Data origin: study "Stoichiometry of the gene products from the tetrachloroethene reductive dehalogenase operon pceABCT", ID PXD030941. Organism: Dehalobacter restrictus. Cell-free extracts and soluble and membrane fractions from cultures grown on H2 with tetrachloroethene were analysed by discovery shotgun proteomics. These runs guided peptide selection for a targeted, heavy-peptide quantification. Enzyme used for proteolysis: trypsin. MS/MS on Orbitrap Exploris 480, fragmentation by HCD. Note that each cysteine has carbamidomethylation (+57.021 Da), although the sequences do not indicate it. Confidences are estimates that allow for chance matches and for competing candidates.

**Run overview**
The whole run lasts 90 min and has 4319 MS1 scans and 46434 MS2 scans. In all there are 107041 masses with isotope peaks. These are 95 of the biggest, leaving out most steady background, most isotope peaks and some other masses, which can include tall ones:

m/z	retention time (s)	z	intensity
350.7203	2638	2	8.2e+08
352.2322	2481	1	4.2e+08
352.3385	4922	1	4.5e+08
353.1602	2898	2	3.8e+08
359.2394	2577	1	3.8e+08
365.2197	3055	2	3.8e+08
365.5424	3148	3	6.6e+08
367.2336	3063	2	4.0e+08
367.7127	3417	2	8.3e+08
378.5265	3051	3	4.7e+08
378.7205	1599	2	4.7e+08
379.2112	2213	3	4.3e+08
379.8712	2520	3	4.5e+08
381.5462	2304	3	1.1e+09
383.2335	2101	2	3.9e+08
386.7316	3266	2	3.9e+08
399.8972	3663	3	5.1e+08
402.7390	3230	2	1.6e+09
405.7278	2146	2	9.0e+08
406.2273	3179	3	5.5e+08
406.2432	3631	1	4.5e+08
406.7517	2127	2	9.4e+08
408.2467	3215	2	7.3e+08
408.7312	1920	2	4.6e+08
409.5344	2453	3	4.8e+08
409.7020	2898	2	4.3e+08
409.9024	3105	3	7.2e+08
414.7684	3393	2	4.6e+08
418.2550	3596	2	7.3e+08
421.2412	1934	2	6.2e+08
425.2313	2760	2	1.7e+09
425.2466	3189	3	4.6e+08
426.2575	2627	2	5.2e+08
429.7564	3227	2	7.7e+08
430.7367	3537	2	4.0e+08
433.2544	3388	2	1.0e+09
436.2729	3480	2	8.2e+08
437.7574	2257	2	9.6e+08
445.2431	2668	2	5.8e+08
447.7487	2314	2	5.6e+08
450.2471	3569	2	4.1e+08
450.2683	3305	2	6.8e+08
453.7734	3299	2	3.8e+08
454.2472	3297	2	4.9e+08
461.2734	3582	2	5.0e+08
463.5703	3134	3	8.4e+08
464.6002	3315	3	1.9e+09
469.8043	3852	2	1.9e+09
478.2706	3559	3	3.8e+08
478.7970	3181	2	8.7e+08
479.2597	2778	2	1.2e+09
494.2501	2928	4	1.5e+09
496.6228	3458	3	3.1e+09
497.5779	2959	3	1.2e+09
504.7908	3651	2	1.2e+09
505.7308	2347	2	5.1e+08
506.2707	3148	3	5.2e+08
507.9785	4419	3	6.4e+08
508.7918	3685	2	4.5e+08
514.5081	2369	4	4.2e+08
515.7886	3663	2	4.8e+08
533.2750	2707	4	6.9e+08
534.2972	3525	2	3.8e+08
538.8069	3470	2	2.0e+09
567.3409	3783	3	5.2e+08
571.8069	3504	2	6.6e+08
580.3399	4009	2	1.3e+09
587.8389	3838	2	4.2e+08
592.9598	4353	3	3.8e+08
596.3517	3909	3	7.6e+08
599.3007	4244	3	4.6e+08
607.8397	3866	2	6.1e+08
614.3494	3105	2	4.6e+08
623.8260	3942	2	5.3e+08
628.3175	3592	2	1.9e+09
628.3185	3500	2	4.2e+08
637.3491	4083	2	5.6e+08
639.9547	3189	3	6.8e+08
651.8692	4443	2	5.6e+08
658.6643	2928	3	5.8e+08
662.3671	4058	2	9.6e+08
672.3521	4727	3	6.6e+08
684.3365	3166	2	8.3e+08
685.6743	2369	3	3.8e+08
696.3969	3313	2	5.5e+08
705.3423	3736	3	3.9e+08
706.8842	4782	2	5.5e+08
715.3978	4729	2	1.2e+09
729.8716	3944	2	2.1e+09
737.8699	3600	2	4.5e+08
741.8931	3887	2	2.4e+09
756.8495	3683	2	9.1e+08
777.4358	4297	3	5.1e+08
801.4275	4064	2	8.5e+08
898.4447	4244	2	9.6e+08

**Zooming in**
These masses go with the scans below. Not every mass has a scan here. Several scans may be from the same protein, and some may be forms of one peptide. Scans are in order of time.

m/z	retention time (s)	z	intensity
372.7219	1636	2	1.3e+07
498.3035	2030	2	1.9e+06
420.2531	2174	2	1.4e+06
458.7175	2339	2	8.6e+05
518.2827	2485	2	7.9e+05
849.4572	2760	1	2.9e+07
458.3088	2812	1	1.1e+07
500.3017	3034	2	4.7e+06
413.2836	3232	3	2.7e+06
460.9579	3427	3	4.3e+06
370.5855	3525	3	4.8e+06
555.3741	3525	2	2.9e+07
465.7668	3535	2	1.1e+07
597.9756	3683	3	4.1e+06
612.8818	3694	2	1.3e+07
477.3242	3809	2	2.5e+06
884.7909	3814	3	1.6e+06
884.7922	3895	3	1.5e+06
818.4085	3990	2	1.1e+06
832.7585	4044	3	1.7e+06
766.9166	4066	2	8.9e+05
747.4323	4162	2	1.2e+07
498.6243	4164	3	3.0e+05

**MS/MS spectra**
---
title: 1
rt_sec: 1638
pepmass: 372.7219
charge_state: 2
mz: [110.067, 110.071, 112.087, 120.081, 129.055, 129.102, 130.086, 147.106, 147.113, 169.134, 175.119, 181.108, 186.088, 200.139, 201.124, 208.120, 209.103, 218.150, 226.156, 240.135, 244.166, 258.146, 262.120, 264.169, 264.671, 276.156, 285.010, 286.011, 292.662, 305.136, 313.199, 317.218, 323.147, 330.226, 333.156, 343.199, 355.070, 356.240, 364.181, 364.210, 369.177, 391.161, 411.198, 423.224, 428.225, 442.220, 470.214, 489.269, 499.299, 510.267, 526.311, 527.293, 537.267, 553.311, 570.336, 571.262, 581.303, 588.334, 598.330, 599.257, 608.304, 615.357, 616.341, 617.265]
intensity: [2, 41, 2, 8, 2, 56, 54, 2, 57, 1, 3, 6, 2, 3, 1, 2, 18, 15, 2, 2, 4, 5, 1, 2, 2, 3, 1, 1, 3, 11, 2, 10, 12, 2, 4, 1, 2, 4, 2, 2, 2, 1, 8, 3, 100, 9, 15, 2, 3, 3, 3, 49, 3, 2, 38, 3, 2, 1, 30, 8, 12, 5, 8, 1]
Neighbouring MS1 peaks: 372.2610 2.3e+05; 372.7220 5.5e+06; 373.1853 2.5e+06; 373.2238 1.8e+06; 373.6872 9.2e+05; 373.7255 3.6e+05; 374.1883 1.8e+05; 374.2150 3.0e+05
Ranked matches:
1. RVGDVAK (0.99)
From: ATP-dependent protease ATPase subunit HslU (hslU, A0A857DI80)
Annotated peaks: 147.113 y(1) | 218.150 y(2) | 317.218 y(3) | 489.269 y(5) | 588.334 y(6) | 313.199 b(3) | 428.225 b(4) | 527.293 b(5) | 598.330 b(6) | 129.102 y(1)-H2O | 130.086 y(1)-NH3 | 200.139 y(2)-H2O | 201.124 y(2)-NH3 | 411.198 b(4)-NH3 | 510.267 b(5)-NH3 | 581.303 b(6)-NH3 | 499.299 a(5) | 570.336 a(6) | 364.210 precursor-NH3^2 | 112.087 immonium R-NH3

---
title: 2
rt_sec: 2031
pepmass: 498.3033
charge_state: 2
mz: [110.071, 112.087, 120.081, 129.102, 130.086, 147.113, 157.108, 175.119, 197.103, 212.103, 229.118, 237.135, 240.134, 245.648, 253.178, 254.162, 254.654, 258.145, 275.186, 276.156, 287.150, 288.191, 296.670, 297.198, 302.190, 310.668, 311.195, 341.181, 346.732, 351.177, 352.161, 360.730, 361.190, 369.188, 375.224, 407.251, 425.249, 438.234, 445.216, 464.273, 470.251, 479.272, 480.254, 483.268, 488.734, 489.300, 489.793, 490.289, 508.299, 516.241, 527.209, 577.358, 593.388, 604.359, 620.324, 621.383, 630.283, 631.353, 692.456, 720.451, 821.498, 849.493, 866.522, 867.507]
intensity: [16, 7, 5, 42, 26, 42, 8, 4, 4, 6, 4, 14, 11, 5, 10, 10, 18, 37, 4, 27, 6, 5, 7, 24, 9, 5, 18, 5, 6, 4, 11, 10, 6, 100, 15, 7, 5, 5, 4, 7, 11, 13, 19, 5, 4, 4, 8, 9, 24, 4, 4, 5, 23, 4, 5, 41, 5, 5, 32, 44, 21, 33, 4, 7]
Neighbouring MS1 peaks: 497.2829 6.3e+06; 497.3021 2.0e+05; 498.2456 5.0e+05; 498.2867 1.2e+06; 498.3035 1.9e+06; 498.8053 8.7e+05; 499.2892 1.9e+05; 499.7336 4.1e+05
Ranked matches:
1. RLHTIVEK (0.99)
From: ATP-dependent protease ATPase subunit HslU (hslU, A0A857DI80)
Annotated peaks: 147.113 y(1) | 276.156 y(2) | 375.224 y(3) | 407.251 b(3) | 508.299 b(4) | 254.654 b(4)^2 | 621.383 b(5) | 311.195 b(5)^2 | 720.451 b(6) | 360.730 b(6)^2 | 849.493 b(7) | 425.249 b(7)^2 | 129.102 y(1)-H2O | 130.086 y(1)-NH3 | 258.145 y(2)-H2O | 490.289 b(4)-H2O | 245.648 b(4)-H2O^2 | 604.359 b(5)-NH3 | 302.190 b(5)-H2O^2 | 593.388 a(5) | 692.456 a(6) | 821.498 a(7) | 489.300 precursor-H2O^2 | 489.793 precursor-NH3^2 | 229.118 internal VE | 110.071 immonium H | 112.087 immonium R-NH3

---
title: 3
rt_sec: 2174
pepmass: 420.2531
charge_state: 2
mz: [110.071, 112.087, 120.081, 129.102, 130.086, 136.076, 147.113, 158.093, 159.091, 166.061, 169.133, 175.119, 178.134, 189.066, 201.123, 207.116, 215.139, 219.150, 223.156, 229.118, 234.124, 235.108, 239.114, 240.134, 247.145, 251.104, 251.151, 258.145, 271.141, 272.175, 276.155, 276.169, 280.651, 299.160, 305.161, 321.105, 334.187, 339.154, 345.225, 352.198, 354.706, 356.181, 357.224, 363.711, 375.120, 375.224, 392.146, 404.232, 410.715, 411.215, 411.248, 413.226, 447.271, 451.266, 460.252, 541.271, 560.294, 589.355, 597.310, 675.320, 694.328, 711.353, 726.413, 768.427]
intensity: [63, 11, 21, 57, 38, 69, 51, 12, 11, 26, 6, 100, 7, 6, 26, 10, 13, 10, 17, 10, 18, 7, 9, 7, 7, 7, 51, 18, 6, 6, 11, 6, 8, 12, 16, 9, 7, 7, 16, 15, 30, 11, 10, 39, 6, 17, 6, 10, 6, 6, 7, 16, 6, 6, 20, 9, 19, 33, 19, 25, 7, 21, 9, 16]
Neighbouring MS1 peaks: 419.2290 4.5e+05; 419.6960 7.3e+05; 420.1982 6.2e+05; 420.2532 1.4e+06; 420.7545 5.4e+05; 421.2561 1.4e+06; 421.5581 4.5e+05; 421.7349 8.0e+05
Compared with scan 2, the neutral mass is about 156.10 Da lighter. The peaks in common include that scan's y(1), y(2) and y(3). Shifted by that mass: that scan's b(3) to 251.151 (b(2) here), b(4) to 352.198 (b(3) here).
Ranked matches:
1. LHTIVEK (0.99)
From: ATP-dependent protease ATPase subunit HslU (hslU, A0A857DI80)
Annotated peaks: 147.113 y(1) | 276.155 y(2) | 375.224 y(3) | 589.355 y(5) | 726.413 y(6) | 363.711 y(6)^2 | 251.151 b(2) | 352.198 b(3) | 129.102 y(1)-H2O | 130.086 y(1)-NH3 | 258.145 y(2)-H2O | 354.706 y(6)-H2O^2 | 334.187 b(3)-H2O | 447.271 b(4)-H2O | 223.156 a(2) | 411.248 precursor-H2O^2 | 451.266 internal HTIV | 110.071 immonium H

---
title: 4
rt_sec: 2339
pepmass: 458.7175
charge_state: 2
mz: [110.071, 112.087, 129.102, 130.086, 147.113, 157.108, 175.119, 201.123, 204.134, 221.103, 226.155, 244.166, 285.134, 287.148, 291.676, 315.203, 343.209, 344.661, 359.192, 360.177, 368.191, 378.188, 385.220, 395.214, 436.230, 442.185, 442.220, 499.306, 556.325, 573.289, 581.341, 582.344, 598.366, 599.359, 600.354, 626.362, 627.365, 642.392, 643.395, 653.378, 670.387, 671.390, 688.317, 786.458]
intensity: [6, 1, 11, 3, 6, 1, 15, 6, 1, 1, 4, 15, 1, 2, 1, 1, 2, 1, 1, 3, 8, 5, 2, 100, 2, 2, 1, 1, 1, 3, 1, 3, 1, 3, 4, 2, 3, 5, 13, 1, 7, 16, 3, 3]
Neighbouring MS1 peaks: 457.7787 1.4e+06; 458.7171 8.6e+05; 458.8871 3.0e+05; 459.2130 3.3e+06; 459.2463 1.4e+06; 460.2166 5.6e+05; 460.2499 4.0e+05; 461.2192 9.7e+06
Ranked matches:
1. DIDHFNR (0.90)
From: DNA translocase FtsK (GQ588_08510, A0A857DJK1)
Annotated peaks: 175.119 y(1) | 436.230 y(3) | 573.289 y(4) | 287.148 y(4)^2 | 688.317 y(5) | 344.661 y(5)^2 | 157.108 y(1)-H2O | 201.123 a(2) | 110.071 immonium H | 112.087 immonium R-NH3

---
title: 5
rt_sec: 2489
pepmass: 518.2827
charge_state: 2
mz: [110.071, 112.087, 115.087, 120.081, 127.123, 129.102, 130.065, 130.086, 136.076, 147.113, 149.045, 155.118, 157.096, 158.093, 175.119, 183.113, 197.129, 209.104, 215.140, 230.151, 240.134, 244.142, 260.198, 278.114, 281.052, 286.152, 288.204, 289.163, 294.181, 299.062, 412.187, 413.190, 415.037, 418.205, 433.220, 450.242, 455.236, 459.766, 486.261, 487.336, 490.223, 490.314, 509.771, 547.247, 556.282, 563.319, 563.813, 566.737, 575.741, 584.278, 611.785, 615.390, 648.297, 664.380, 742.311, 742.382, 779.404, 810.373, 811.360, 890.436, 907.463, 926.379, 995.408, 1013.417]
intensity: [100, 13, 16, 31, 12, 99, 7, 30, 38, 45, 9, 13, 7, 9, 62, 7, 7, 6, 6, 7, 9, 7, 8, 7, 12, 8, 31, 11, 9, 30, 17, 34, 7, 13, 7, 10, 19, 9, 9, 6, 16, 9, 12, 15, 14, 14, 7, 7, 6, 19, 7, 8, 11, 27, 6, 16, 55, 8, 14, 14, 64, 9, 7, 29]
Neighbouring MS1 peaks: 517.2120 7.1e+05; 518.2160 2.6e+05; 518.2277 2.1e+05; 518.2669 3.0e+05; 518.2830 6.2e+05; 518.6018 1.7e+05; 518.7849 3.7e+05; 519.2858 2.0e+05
Ranked matches:
1. KQDTLFQR (0.98)
From: DNA translocase FtsK (GQ588_08510, A0A857DJK1)
Annotated peaks: 175.119 y(1) | 450.242 y(3) | 664.380 y(5) | 779.404 y(6) | 907.463 y(7) | 158.093 y(1)-NH3 | 286.152 y(2)-NH3 | 433.220 y(3)-NH3 | 890.436 y(7)-NH3 | 240.134 b(2)-NH3 | 509.771 precursor-NH3^2 | 112.087 immonium R-NH3 | 120.081 immonium F

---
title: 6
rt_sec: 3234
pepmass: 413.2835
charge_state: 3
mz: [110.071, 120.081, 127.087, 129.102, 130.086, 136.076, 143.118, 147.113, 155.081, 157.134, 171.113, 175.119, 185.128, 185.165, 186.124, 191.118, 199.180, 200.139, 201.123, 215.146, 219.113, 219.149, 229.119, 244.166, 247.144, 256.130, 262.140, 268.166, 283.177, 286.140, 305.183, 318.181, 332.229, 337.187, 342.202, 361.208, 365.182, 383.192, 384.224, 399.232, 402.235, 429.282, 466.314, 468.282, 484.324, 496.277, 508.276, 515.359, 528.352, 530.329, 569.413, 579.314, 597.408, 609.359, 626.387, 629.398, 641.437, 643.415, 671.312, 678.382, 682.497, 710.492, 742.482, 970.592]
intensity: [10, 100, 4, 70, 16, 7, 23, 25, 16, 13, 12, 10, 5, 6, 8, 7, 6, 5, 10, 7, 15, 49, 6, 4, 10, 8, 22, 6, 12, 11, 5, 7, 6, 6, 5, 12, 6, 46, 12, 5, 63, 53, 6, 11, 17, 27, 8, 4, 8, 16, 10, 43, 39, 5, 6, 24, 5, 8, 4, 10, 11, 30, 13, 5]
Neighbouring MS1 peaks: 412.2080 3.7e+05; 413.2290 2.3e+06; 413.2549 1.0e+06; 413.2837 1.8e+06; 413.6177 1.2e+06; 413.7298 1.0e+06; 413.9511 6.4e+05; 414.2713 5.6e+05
Ranked matches:
1. RLLTILVPGKK (0.99)
From: ATP-dependent protease ATPase subunit HslU (hslU, A0A857DI80)
Annotated peaks: 147.113 y(1) | 332.229 y(3) | 429.282 y(4) | 215.146 y(4)^2 | 528.352 y(5) | 641.437 y(6) | 484.324 b(4) | 597.408 b(5) | 710.492 b(6) | 129.102 y(1)-H2O | 130.086 y(1)-NH3 | 127.087 b(2)-NH3^2 | 466.314 b(4)-H2O | 569.413 a(5) | 682.497 a(6) | 283.177 internal PGK

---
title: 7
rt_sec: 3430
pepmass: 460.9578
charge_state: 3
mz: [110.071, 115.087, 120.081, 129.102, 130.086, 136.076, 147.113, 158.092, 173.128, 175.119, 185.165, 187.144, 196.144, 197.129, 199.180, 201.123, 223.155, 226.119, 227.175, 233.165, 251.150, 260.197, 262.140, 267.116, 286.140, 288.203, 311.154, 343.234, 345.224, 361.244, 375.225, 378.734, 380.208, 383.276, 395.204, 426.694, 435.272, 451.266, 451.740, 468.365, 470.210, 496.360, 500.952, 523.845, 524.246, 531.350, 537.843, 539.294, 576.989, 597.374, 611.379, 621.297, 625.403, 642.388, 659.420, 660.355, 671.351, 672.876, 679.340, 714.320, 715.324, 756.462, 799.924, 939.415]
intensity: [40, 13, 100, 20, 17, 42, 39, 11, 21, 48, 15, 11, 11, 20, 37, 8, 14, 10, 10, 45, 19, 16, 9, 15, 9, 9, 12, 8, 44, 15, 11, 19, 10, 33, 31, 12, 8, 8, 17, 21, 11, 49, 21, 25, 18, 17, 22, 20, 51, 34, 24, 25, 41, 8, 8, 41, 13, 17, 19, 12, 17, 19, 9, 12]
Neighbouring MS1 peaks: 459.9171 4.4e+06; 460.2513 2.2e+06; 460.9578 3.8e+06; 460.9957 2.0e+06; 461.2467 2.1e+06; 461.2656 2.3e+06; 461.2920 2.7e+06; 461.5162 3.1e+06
Ranked matches:
1. RILIEPQASLIK (0.99)
From: ATP-dependent protease ATPase subunit HslU (hslU, A0A857DI80)
Annotated peaks: 147.113 y(1) | 260.197 y(2) | 187.144 y(3)^2 | 531.350 y(5) | 756.462 y(7) | 378.734 y(7)^2 | 383.276 b(3) | 496.360 b(4) | 625.403 b(5) | 129.102 y(1)-H2O | 130.086 y(1)-NH3 | 642.388 y(6)-NH3 | 468.365 a(4)

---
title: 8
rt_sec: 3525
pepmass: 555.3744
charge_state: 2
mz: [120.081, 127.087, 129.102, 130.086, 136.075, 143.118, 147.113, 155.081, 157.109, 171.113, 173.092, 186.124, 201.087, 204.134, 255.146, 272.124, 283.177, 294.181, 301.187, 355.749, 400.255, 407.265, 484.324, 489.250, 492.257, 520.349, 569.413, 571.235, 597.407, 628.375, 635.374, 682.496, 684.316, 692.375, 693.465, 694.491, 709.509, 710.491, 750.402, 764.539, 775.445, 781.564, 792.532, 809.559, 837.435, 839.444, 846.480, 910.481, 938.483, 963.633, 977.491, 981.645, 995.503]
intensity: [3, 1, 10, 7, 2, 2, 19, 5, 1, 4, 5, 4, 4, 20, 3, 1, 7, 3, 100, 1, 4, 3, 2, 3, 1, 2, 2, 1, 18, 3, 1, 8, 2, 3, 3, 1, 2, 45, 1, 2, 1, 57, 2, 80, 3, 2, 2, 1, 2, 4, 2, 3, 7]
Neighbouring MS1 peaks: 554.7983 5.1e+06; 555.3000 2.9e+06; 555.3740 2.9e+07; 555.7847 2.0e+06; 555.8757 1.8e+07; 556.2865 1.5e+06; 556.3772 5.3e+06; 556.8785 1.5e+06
Relative to scan 6, this peptide measures about 128.09 Da lighter. The peaks in common include scan 6's b(4), b(5), b(6) and y(1). Shifted by that mass: scan 6's y(3) to 204.134 (y(2) here), y(4) to 301.187 (y(3) here), y(5) to 400.255 (y(4) here).
Ranked matches:
1. RLLTILVPGK (0.99)
From: ATP-dependent protease ATPase subunit HslU (hslU, A0A857DI80)
Annotated peaks: 147.113 y(1) | 204.134 y(2) | 301.187 y(3) | 400.255 y(4) | 484.324 b(4) | 597.407 b(5) | 710.491 b(6) | 355.749 b(6)^2 | 809.559 b(7) | 963.633 b(9) | 129.102 y(1)-H2O | 130.086 y(1)-NH3 | 186.124 y(2)-H2O | 283.177 y(3)-H2O | 693.465 b(6)-NH3 | 792.532 b(7)-NH3 | 569.413 a(5) | 682.496 a(6) | 781.564 a(7) | 127.087 internal PG-CO | 155.081 internal PG
Probably mixed in: IGTSDDILFK, charge 2, m/z 554.80; its peaks: 171.113 b(2) | 294.181 y(2) | 407.265 y(3) | 520.349 y(4) | 635.374 y(5) | 750.402 y(6) | 837.435 y(7) | 938.483 y(8) | 995.503 y(9)

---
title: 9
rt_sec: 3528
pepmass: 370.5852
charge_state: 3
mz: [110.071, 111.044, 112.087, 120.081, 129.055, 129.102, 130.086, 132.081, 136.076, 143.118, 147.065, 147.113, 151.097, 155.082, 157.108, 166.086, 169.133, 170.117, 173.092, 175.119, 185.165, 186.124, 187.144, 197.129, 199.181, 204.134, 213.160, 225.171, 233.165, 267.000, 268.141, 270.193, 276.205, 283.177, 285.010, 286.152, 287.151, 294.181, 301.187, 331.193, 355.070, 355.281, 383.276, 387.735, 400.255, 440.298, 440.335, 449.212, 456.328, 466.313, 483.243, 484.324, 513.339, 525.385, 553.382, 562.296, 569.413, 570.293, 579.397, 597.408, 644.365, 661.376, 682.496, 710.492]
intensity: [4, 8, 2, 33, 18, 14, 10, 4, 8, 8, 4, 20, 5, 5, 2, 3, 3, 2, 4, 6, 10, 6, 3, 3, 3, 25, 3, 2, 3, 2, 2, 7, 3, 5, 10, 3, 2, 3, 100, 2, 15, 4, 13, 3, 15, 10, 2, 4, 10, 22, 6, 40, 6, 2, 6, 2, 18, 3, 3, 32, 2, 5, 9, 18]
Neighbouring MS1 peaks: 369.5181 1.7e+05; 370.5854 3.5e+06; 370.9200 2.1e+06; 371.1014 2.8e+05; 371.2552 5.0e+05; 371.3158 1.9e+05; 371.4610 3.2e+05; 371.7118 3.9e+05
The same neutral mass as scan 8, in a different charge state and at about the same time. Recurring here: that scan's b(4), b(5), b(6), y(1), y(2), y(3) and y(4).
Ranked matches:
1. RLLTILVPGK (0.99)
From: ATP-dependent protease ATPase subunit HslU (hslU, A0A857DI80)
Annotated peaks: 147.113 y(1) | 204.134 y(2) | 301.187 y(3) | 151.097 y(3)^2 | 400.255 y(4) | 513.339 y(5) | 270.193 b(2) | 383.276 b(3) | 484.324 b(4) | 597.408 b(5) | 710.492 b(6) | 129.102 y(1)-H2O | 130.086 y(1)-NH3 | 186.124 y(2)-H2O | 283.177 y(3)-H2O | 466.313 b(4)-H2O | 579.397 b(5)-H2O | 355.281 a(3) | 456.328 a(4) | 569.413 a(5) | 682.496 a(6) | 155.082 internal PG | 169.133 internal VP-CO | 185.165 internal LV-CO | 197.129 internal VP | 213.160 internal LV | 112.087 immonium R-NH3

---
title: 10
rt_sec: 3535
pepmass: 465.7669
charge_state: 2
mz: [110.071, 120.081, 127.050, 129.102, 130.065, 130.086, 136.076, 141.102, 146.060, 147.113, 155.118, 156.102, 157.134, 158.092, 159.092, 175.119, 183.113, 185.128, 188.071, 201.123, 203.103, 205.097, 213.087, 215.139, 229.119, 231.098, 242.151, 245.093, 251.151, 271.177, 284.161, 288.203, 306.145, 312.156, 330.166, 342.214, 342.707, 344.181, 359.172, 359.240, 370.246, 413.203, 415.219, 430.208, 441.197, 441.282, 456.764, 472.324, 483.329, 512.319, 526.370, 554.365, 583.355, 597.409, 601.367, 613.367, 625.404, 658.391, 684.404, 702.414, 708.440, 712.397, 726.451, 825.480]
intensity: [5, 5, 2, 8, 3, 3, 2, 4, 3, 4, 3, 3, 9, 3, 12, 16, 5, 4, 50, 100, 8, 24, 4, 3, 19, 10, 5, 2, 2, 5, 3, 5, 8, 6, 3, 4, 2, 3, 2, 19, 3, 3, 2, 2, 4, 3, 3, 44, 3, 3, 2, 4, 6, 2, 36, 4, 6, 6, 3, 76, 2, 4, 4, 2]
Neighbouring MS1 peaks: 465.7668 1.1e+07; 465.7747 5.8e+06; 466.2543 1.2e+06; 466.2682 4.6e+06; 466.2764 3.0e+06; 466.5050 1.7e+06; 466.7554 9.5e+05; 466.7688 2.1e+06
Ranked matches:
1. DLTEIALR (0.99)
From: ATP-dependent protease ATPase subunit HslU (hslU, A0A857DI80)
Annotated peaks: 175.119 y(1) | 288.203 y(2) | 359.240 y(3) | 472.324 y(4) | 601.367 y(5) | 702.414 y(6) | 229.119 b(2) | 330.166 b(3) | 158.092 y(1)-NH3 | 271.177 y(2)-NH3 | 342.214 y(3)-NH3 | 583.355 y(5)-H2O | 684.404 y(6)-H2O | 342.707 y(6)-H2O^2 | 312.156 b(3)-H2O | 441.197 b(4)-H2O | 201.123 a(2) | 456.764 precursor-H2O^2 | 157.134 internal IA-CO | 185.128 internal IA | 203.103 internal TE-CO | 213.087 internal TE-H2O | 215.139 internal LT | 231.098 internal TE | 344.181 internal LTE | 415.219 internal TEIA

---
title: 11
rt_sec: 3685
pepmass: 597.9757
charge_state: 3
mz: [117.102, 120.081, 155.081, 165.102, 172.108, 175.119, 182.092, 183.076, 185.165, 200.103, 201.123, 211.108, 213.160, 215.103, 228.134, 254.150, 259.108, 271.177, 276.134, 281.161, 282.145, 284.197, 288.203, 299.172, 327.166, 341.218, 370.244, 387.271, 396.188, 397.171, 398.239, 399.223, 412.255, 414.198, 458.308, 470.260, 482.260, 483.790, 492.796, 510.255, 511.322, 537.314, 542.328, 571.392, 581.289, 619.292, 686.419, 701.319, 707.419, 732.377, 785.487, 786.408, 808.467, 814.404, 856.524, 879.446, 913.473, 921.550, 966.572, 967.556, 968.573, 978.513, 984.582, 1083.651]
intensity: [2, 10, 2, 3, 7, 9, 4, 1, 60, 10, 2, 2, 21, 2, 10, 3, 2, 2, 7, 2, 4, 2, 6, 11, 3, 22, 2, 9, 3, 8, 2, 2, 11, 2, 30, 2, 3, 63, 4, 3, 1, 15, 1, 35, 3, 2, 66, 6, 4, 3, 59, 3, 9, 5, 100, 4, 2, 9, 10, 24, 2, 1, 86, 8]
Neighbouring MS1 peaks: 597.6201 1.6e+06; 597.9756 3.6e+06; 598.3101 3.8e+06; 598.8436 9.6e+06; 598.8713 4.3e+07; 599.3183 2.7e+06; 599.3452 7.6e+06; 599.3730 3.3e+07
Ranked matches:
1. RTEQEGIVFIDEIDK (0.90)
From: ATP-dependent protease ATPase subunit HslU (hslU, A0A857DI80)
Annotated peaks: 619.292 y(5) | 732.377 y(6) | 879.446 y(7) | 978.513 y(8) | 701.319 b(6) | 814.404 b(7) | 913.473 b(8) | 786.408 a(7) | 120.081 immonium F
Probably mixed in: IVQAVDIAVIR, charge 2, m/z 598.87; its peaks: 175.119 y(1) | 213.160 b(2) | 288.203 y(2) | 341.218 b(3) | 387.271 y(3) | 412.255 b(4) | 458.308 y(4) | 511.322 b(5) | 571.392 y(5) | 686.419 y(6) | 785.487 y(7) | 856.524 y(8) | 984.582 y(9) | 1083.651 y(10)

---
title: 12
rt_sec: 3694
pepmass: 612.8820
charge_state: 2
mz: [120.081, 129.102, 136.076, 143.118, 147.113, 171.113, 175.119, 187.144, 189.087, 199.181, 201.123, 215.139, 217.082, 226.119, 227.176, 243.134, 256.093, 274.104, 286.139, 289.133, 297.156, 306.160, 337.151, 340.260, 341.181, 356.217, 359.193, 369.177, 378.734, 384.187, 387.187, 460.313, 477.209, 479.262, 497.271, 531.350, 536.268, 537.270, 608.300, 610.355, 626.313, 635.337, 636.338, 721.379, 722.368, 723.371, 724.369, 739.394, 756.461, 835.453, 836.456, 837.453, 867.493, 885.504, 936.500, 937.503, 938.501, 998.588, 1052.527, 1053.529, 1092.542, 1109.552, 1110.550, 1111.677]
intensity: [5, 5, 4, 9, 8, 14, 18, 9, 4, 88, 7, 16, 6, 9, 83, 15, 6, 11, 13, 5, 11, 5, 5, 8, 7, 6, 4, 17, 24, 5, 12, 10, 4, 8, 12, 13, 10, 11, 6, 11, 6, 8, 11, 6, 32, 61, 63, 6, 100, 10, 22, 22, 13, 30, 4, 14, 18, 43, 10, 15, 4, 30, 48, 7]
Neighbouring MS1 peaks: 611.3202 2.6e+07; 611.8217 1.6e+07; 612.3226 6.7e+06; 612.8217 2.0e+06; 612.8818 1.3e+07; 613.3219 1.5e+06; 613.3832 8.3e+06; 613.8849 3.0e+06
Relative to scan 7, the neutral mass is about 156.10 Da lighter. Recurring here: that scan's y(1), y(5), y(7) and y(7)^2. Moved by the same mass: scan 7's b(3) to 227.176 (b(2) here), b(4) to 340.260 (b(3) here).
Ranked matches:
1. ILIEPQASLIK (0.99)
From: ATP-dependent protease ATPase subunit HslU (hslU, A0A857DI80)
Annotated peaks: 147.113 y(1) | 460.313 y(4) | 531.350 y(5) | 756.461 y(7) | 378.734 y(7)^2 | 885.504 y(8) | 998.588 y(9) | 1111.677 y(10) | 227.176 b(2) | 340.260 b(3) | 129.102 y(1)-H2O | 867.493 y(8)-H2O | 835.453 b(8)-NH3 | 199.181 a(2) | 297.156 internal PQA | 356.217 internal LIE | 384.187 internal PQAS | 497.271 internal PQASL | 610.355 internal PQASLI
Probably mixed in: IGDTISVMVMR, charge 2, m/z 611.32; its peaks: 171.113 b(2) | 175.119 y(1) | 286.139 b(3) | 306.160 y(2) | 387.187 b(4) | 536.268 y(4) | 635.337 y(5) | 722.368 y(6) | 936.500 y(8)

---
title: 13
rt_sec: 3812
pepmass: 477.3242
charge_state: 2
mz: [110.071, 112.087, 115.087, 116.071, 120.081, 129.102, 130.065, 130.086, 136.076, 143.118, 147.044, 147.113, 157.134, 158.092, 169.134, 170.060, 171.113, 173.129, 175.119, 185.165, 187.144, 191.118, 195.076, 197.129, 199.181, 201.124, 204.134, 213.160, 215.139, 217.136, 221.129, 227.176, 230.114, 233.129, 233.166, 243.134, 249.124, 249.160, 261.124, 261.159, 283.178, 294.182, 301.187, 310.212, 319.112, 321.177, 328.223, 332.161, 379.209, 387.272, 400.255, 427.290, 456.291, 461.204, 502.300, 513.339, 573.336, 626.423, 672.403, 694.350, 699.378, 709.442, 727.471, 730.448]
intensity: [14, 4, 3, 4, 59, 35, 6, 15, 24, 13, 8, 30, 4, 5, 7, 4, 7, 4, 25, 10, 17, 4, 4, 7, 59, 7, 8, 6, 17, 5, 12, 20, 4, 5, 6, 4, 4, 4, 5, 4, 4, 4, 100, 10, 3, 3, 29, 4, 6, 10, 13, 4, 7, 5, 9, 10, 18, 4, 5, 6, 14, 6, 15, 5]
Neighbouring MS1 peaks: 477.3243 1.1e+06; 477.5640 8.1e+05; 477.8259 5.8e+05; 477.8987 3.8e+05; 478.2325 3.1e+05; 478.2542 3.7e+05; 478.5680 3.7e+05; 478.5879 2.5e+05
Relative to scan 9, the neutral mass is about 156.10 Da lighter. The peaks in common include scan 9's y(1), y(2), y(3), y(4) and y(5). Shifted by that mass: scan 9's b(3) to 227.176 (b(2) here), b(4) to 328.223 (b(3) here).
Ranked matches:
1. LLTILVPGK (0.99)
From: ATP-dependent protease ATPase subunit HslU (hslU, A0A857DI80)
Annotated peaks: 147.113 y(1) | 204.134 y(2) | 301.187 y(3) | 400.255 y(4) | 513.339 y(5) | 626.423 y(6) | 727.471 y(7) | 227.176 b(2) | 328.223 b(3) | 129.102 y(1)-H2O | 130.086 y(1)-NH3 | 283.178 y(3)-H2O | 310.212 b(3)-H2O | 199.181 a(2) | 169.134 internal VP-CO | 185.165 internal LV-CO | 187.144 internal LT-CO | 197.129 internal VP | 213.160 internal LV | 215.139 internal LT | 427.290 internal TILV
Probably mixed in: TQPYAEAVADLVR, charge 3, m/z 478.25; its peaks: 175.119 y(1) | 230.114 b(2) | 387.272 y(3) | 502.300 y(4) | 573.336 y(5) | 672.403 y(6)

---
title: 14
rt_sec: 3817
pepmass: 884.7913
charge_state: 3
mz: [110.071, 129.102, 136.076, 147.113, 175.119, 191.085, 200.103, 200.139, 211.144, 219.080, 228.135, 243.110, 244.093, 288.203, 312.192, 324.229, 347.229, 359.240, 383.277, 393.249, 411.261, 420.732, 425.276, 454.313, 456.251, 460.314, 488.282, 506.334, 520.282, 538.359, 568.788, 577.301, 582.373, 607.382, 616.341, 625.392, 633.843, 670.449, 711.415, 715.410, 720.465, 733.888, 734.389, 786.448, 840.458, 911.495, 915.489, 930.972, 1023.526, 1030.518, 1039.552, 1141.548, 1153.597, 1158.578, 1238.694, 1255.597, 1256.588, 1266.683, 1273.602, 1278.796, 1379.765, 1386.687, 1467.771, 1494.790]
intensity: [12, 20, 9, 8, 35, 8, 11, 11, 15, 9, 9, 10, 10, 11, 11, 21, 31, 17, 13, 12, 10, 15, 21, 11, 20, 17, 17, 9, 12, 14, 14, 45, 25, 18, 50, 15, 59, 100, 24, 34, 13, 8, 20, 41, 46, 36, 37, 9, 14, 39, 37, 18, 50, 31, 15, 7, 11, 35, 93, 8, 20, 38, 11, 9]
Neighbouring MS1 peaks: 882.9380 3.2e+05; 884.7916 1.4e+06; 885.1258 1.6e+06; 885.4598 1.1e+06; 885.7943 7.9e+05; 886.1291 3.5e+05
Ranked matches:
1. RILAQEEAQNLIDQDEAVQEAIR (0.99)
From: ATP-dependent protease ATPase subunit HslU (hslU, A0A857DI80)
Annotated peaks: 175.119 y(1) | 288.203 y(2) | 359.240 y(3) | 488.282 y(4) | 616.341 y(5) | 715.410 y(6) | 786.448 y(7) | 915.489 y(8) | 1030.518 y(9) | 1158.578 y(10) | 1273.602 y(11) | 1386.687 y(12) | 383.277 b(3) | 454.313 b(4) | 582.373 b(5) | 711.415 b(6) | 840.458 b(7) | 420.732 b(7)^2 | 911.495 b(8) | 456.251 b(8)^2 | 1039.552 b(9) | 520.282 b(9)^2 | 1153.597 b(10) | 577.301 b(10)^2 | 1266.683 b(11) | 633.843 b(11)^2 | 1379.765 b(12) | 1494.790 b(13) | 1141.548 y(10)-NH3 | 1255.597 y(11)-H2O | 568.788 b(10)-NH3^2 | 1238.694 a(11) | 200.103 internal AQ | 200.139 internal NL-CO | 228.135 internal NL | 243.110 internal QN | 244.093 internal DQ

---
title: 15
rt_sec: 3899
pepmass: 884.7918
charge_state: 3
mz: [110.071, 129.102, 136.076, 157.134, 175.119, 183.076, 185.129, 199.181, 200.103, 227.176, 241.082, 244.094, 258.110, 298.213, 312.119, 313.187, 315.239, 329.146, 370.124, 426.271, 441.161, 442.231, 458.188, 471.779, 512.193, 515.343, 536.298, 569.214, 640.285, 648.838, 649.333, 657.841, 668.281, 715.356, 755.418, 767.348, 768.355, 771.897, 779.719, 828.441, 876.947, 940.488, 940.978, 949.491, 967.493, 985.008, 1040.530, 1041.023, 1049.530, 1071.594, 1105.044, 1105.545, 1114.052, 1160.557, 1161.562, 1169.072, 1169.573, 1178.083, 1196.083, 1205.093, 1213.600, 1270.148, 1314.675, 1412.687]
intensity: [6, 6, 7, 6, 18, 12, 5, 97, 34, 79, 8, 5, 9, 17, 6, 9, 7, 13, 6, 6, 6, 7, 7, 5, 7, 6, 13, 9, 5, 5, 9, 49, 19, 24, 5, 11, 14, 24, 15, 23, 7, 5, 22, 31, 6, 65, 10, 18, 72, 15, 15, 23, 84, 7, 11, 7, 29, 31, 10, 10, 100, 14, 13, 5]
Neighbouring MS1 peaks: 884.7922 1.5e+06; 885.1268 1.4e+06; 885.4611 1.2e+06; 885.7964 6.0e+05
Ranked matches:
1. ILAQEEAQNLIDQDEAVQEAIRR (0.99)
From: ATP-dependent protease ATPase subunit HslU (hslU, A0A857DI80)
Annotated peaks: 175.119 y(1) | 515.343 y(4) | 471.779 y(8)^2 | 1071.594 y(9) | 536.298 y(9)^2 | 1314.675 y(11) | 657.841 y(11)^2 | 715.356 y(12)^2 | 771.897 y(13)^2 | 828.441 y(14)^2 | 949.491 y(16)^2 | 985.008 y(17)^2 | 1049.530 y(18)^2 | 1114.052 y(19)^2 | 1178.083 y(20)^2 | 1213.600 y(21)^2 | 1270.148 y(22)^2 | 227.176 b(2) | 298.213 b(3) | 426.271 b(4) | 755.418 y(6)-NH3 | 648.838 y(11)-H2O^2 | 649.333 y(11)-NH3^2 | 1412.687 y(12)-NH3 | 876.947 y(15)-NH3^2 | 940.488 y(16)-H2O^2 | 940.978 y(16)-NH3^2 | 1040.530 y(18)-H2O^2 | 1041.023 y(18)-NH3^2 | 1105.044 y(19)-H2O^2 | 1105.545 y(19)-NH3^2 | 1169.072 y(20)-H2O^2 | 1205.093 y(21)-NH3^2 | 199.181 a(2) | 157.134 internal LA-CO | 185.129 internal LA | 200.103 internal AQ | 244.094 internal DQ | 258.110 internal QE | 313.187 internal LAQ | 329.146 internal AQE | 442.231 internal LAQE | 458.188 internal AQEE

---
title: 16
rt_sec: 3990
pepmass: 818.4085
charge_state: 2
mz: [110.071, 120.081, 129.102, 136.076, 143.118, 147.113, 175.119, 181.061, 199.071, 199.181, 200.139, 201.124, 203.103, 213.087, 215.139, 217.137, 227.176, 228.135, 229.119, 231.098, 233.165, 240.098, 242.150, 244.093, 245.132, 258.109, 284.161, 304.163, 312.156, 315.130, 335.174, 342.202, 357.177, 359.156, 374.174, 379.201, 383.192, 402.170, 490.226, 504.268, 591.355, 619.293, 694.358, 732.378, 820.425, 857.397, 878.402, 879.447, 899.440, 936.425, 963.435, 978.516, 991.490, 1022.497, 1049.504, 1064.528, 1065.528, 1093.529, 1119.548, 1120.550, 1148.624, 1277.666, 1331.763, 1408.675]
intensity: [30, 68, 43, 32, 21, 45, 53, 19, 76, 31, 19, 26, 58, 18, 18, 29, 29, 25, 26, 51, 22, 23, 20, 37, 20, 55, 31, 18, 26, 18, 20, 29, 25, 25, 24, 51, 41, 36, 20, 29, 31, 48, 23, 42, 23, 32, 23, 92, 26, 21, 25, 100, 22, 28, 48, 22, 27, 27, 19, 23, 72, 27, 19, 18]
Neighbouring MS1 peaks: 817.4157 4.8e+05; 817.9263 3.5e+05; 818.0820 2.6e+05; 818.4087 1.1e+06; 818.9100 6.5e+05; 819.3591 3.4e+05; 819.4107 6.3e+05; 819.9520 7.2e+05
Relative to scan 11, this peptide measures about 156.10 Da lighter. The peaks in common include that scan's y(5), y(6), y(7) and y(8).
Ranked matches:
1. TEQEGIVFIDEIDK (0.99)
From: ATP-dependent protease ATPase subunit HslU (hslU, A0A857DI80)
Annotated peaks: 147.113 y(1) | 504.268 y(4) | 619.293 y(5) | 732.378 y(6) | 879.447 y(7) | 978.516 y(8) | 1148.624 y(10) | 1277.666 y(11) | 231.098 b(2) | 359.156 b(3) | 129.102 y(1)-H2O | 694.358 y(12)-H2O^2 | 213.087 b(2)-H2O | 203.103 a(2) | 315.130 internal QEG | 120.081 immonium F

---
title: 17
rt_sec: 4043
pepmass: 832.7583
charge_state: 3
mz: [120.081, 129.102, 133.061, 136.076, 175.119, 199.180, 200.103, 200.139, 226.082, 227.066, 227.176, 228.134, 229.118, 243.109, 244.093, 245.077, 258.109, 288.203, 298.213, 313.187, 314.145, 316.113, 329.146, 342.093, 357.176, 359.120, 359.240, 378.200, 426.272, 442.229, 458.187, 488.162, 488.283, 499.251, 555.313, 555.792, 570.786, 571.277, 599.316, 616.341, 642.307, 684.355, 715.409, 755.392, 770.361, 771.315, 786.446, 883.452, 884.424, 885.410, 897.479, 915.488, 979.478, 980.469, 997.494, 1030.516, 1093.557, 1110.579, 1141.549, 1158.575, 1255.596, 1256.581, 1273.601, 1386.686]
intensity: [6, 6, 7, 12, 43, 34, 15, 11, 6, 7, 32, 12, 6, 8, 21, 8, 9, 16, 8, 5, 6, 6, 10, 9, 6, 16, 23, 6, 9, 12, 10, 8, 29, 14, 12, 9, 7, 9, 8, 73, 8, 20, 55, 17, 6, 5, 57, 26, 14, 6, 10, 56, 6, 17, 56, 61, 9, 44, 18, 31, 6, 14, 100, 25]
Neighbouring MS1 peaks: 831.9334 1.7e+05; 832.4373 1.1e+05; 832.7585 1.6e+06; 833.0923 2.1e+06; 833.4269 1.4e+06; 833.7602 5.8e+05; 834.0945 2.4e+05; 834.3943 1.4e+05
Against scan 14, the neutral mass is about 156.10 Da lighter. Recurring here: scan 14's y(5), y(6), y(7), y(8), y(9), y(10), y(11) and y(12). Shifted by that mass: that scan's b(3) to 227.176 (b(2) here), b(4) to 298.213 (b(3) here), b(5) to 426.272 (b(4) here), b(6) to 555.313 (b(5) here), b(7) to 684.355 (b(6) here).
Ranked matches:
1. ILAQEEAQNLIDQDEAVQEAIR (0.99)
From: ATP-dependent protease ATPase subunit HslU (hslU, A0A857DI80)
Annotated peaks: 175.119 y(1) | 288.203 y(2) | 359.240 y(3) | 488.283 y(4) | 616.341 y(5) | 715.409 y(6) | 786.446 y(7) | 915.488 y(8) | 1030.516 y(9) | 1158.575 y(10) | 1273.601 y(11) | 1386.686 y(12) | 227.176 b(2) | 298.213 b(3) | 426.272 b(4) | 555.313 b(5) | 684.355 b(6) | 755.392 b(7) | 883.452 b(8) | 997.494 b(9) | 1110.579 b(10) | 599.316 y(5)-NH3 | 897.479 y(8)-H2O | 1141.549 y(10)-NH3 | 570.786 y(10)-H2O^2 | 571.277 y(10)-NH3^2 | 1255.596 y(11)-H2O | 1256.581 y(11)-NH3 | 979.478 b(9)-H2O | 980.469 b(9)-NH3 | 1093.557 b(10)-NH3 | 199.180 a(2) | 200.103 internal AQ | 200.139 internal NL-CO | 227.066 internal DE-H2O | 228.134 internal NL | 229.118 internal ID | 243.109 internal QN | 244.093 internal DQ | 245.077 internal DE | 258.109 internal QE | 313.187 internal LAQ | 314.145 internal AQN | 316.113 internal DEA | 329.146 internal AQE | 357.176 internal IDQ | 359.120 internal DQD | 442.229 internal LAQE | 458.187 internal AQEE | 488.162 internal DQDE

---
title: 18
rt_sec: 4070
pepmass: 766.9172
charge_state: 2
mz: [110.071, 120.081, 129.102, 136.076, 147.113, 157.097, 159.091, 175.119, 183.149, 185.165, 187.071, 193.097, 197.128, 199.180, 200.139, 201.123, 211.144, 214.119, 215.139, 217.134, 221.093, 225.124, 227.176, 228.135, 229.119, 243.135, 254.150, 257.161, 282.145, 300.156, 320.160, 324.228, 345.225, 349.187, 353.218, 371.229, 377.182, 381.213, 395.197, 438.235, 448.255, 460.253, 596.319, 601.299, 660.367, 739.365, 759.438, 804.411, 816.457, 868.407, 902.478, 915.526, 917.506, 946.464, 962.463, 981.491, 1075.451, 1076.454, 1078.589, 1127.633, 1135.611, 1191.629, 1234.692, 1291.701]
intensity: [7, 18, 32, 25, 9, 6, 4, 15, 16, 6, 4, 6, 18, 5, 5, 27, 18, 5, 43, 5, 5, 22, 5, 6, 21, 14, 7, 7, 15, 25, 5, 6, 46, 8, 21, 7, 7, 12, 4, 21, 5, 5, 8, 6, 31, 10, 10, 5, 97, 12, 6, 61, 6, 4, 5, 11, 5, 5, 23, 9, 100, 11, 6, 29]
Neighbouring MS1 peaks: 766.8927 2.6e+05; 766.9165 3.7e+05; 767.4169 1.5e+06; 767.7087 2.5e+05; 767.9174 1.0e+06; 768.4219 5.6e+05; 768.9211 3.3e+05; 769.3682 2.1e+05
Ranked matches:
1. DILPLIEGSTVM[Oxidation]TK (0.90)
From: ATP-dependent protease ATPase subunit HslU (hslU, A0A857DI80)
Annotated peaks: 147.113 y(1) | 395.197 y(3) | 739.365 y(7) | 868.407 y(8) | 981.491 y(9) | 1191.629 y(11) | 596.319 y(11)^2 | 229.119 b(2) | 129.102 y(1)-H2O | 377.182 y(3)-H2O | 804.411 y(8)-CH4SO | 1127.633 y(11)-CH4SO | 201.123 a(2)

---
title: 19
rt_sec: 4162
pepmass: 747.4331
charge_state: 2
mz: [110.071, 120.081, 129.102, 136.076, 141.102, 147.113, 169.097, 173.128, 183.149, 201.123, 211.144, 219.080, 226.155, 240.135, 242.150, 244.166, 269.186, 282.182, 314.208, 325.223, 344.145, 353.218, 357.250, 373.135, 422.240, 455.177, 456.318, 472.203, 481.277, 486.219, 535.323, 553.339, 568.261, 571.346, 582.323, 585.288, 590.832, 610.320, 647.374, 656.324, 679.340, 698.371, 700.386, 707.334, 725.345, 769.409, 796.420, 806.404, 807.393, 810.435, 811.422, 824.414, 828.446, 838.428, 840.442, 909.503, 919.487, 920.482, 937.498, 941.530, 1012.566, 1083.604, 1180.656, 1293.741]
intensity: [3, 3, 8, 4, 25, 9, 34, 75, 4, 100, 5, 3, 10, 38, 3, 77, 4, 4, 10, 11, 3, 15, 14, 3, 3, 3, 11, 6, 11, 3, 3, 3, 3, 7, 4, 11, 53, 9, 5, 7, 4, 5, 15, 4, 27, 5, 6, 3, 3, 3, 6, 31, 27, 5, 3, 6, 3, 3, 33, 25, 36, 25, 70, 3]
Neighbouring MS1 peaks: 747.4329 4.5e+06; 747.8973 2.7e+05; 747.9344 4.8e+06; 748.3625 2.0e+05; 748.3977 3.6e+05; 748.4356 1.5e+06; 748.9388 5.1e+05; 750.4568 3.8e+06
Ranked matches:
1. SLLPAALQEDVLPK (0.99)
From: ATP-dependent protease ATPase subunit HslU (hslU, A0A857DI80)
Annotated peaks: 147.113 y(1) | 244.166 y(2) | 357.250 y(3) | 456.318 y(4) | 571.346 y(5) | 700.386 y(6) | 828.446 y(7) | 941.530 y(8) | 1012.566 y(9) | 1083.604 y(10) | 1180.656 y(11) | 590.832 y(11)^2 | 1293.741 y(12) | 647.374 y(12)^2 | 201.123 b(2) | 314.208 b(3) | 553.339 b(6) | 129.102 y(1)-H2O | 226.155 y(2)-H2O | 810.435 y(7)-H2O | 811.422 y(7)-NH3 | 582.323 y(11)-NH3^2 | 535.323 b(6)-H2O | 173.128 a(2) | 141.102 internal PA-CO | 169.097 internal PA | 183.149 internal LP-CO | 211.144 internal LP | 240.135 internal PAA | 242.150 internal LQ | 282.182 internal LPA | 344.145 internal EDV | 353.218 internal LPAA | 373.135 internal QED | 472.203 internal QEDV | 481.277 internal PAALQ | 486.219 internal LQED | 610.320 internal PAALQE

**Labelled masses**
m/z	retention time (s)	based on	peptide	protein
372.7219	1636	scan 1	RVGDVAK	hslU
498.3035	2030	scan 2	RLHTIVEK	hslU
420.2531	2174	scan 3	LHTIVEK	hslU
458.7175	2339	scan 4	DIDHFNR	DNA translocase FtsK (A0A857DJK1)
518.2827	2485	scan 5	KQDTLFQR	DNA translocase FtsK (A0A857DJK1)
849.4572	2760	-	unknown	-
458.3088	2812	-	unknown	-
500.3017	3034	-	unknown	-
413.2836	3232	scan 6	RLLTILVPGKK	hslU
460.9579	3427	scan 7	RILIEPQASLIK	hslU
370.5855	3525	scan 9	RLLTILVPGK	hslU
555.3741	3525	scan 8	RLLTILVPGK	hslU
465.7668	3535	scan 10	DLTEIALR	hslU
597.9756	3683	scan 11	RTEQEGIVFIDEIDK	hslU
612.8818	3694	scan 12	ILIEPQASLIK	hslU
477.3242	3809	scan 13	LLTILVPGK	hslU
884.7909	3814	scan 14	RILAQEEAQNLIDQDEAVQEAIR	hslU
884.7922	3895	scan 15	ILAQEEAQNLIDQDEAVQEAIRR	hslU
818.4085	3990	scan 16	TEQEGIVFIDEIDK	hslU
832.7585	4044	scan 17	ILAQEEAQNLIDQDEAVQEAIR	hslU
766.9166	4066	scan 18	DILPLIEGSTVM[Oxidation]TK	hslU
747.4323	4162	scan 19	SLLPAALQEDVLPK	hslU
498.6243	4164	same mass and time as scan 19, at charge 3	SLLPAALQEDVLPK	hslU

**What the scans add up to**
- Scans 1, 2, 3, 6, 7, 8, 9, 10, 11, 12, 13, 14, 15, 16, 17, 18 and 19: 16 peptides of ATP-dependent protease ATPase subunit HslU (hslU, A0A857DI80). These scans cover residues 38-51, 102-109, 130-140, 239-276, 296-309, 358-369, 410-417 and 445-451 of its 460 residues.
- Scans 4 and 5: 2 peptides of DNA translocase FtsK (GQ588_08510, A0A857DJK1). These scans cover residues 239-246 and 539-545 of its 769 residues.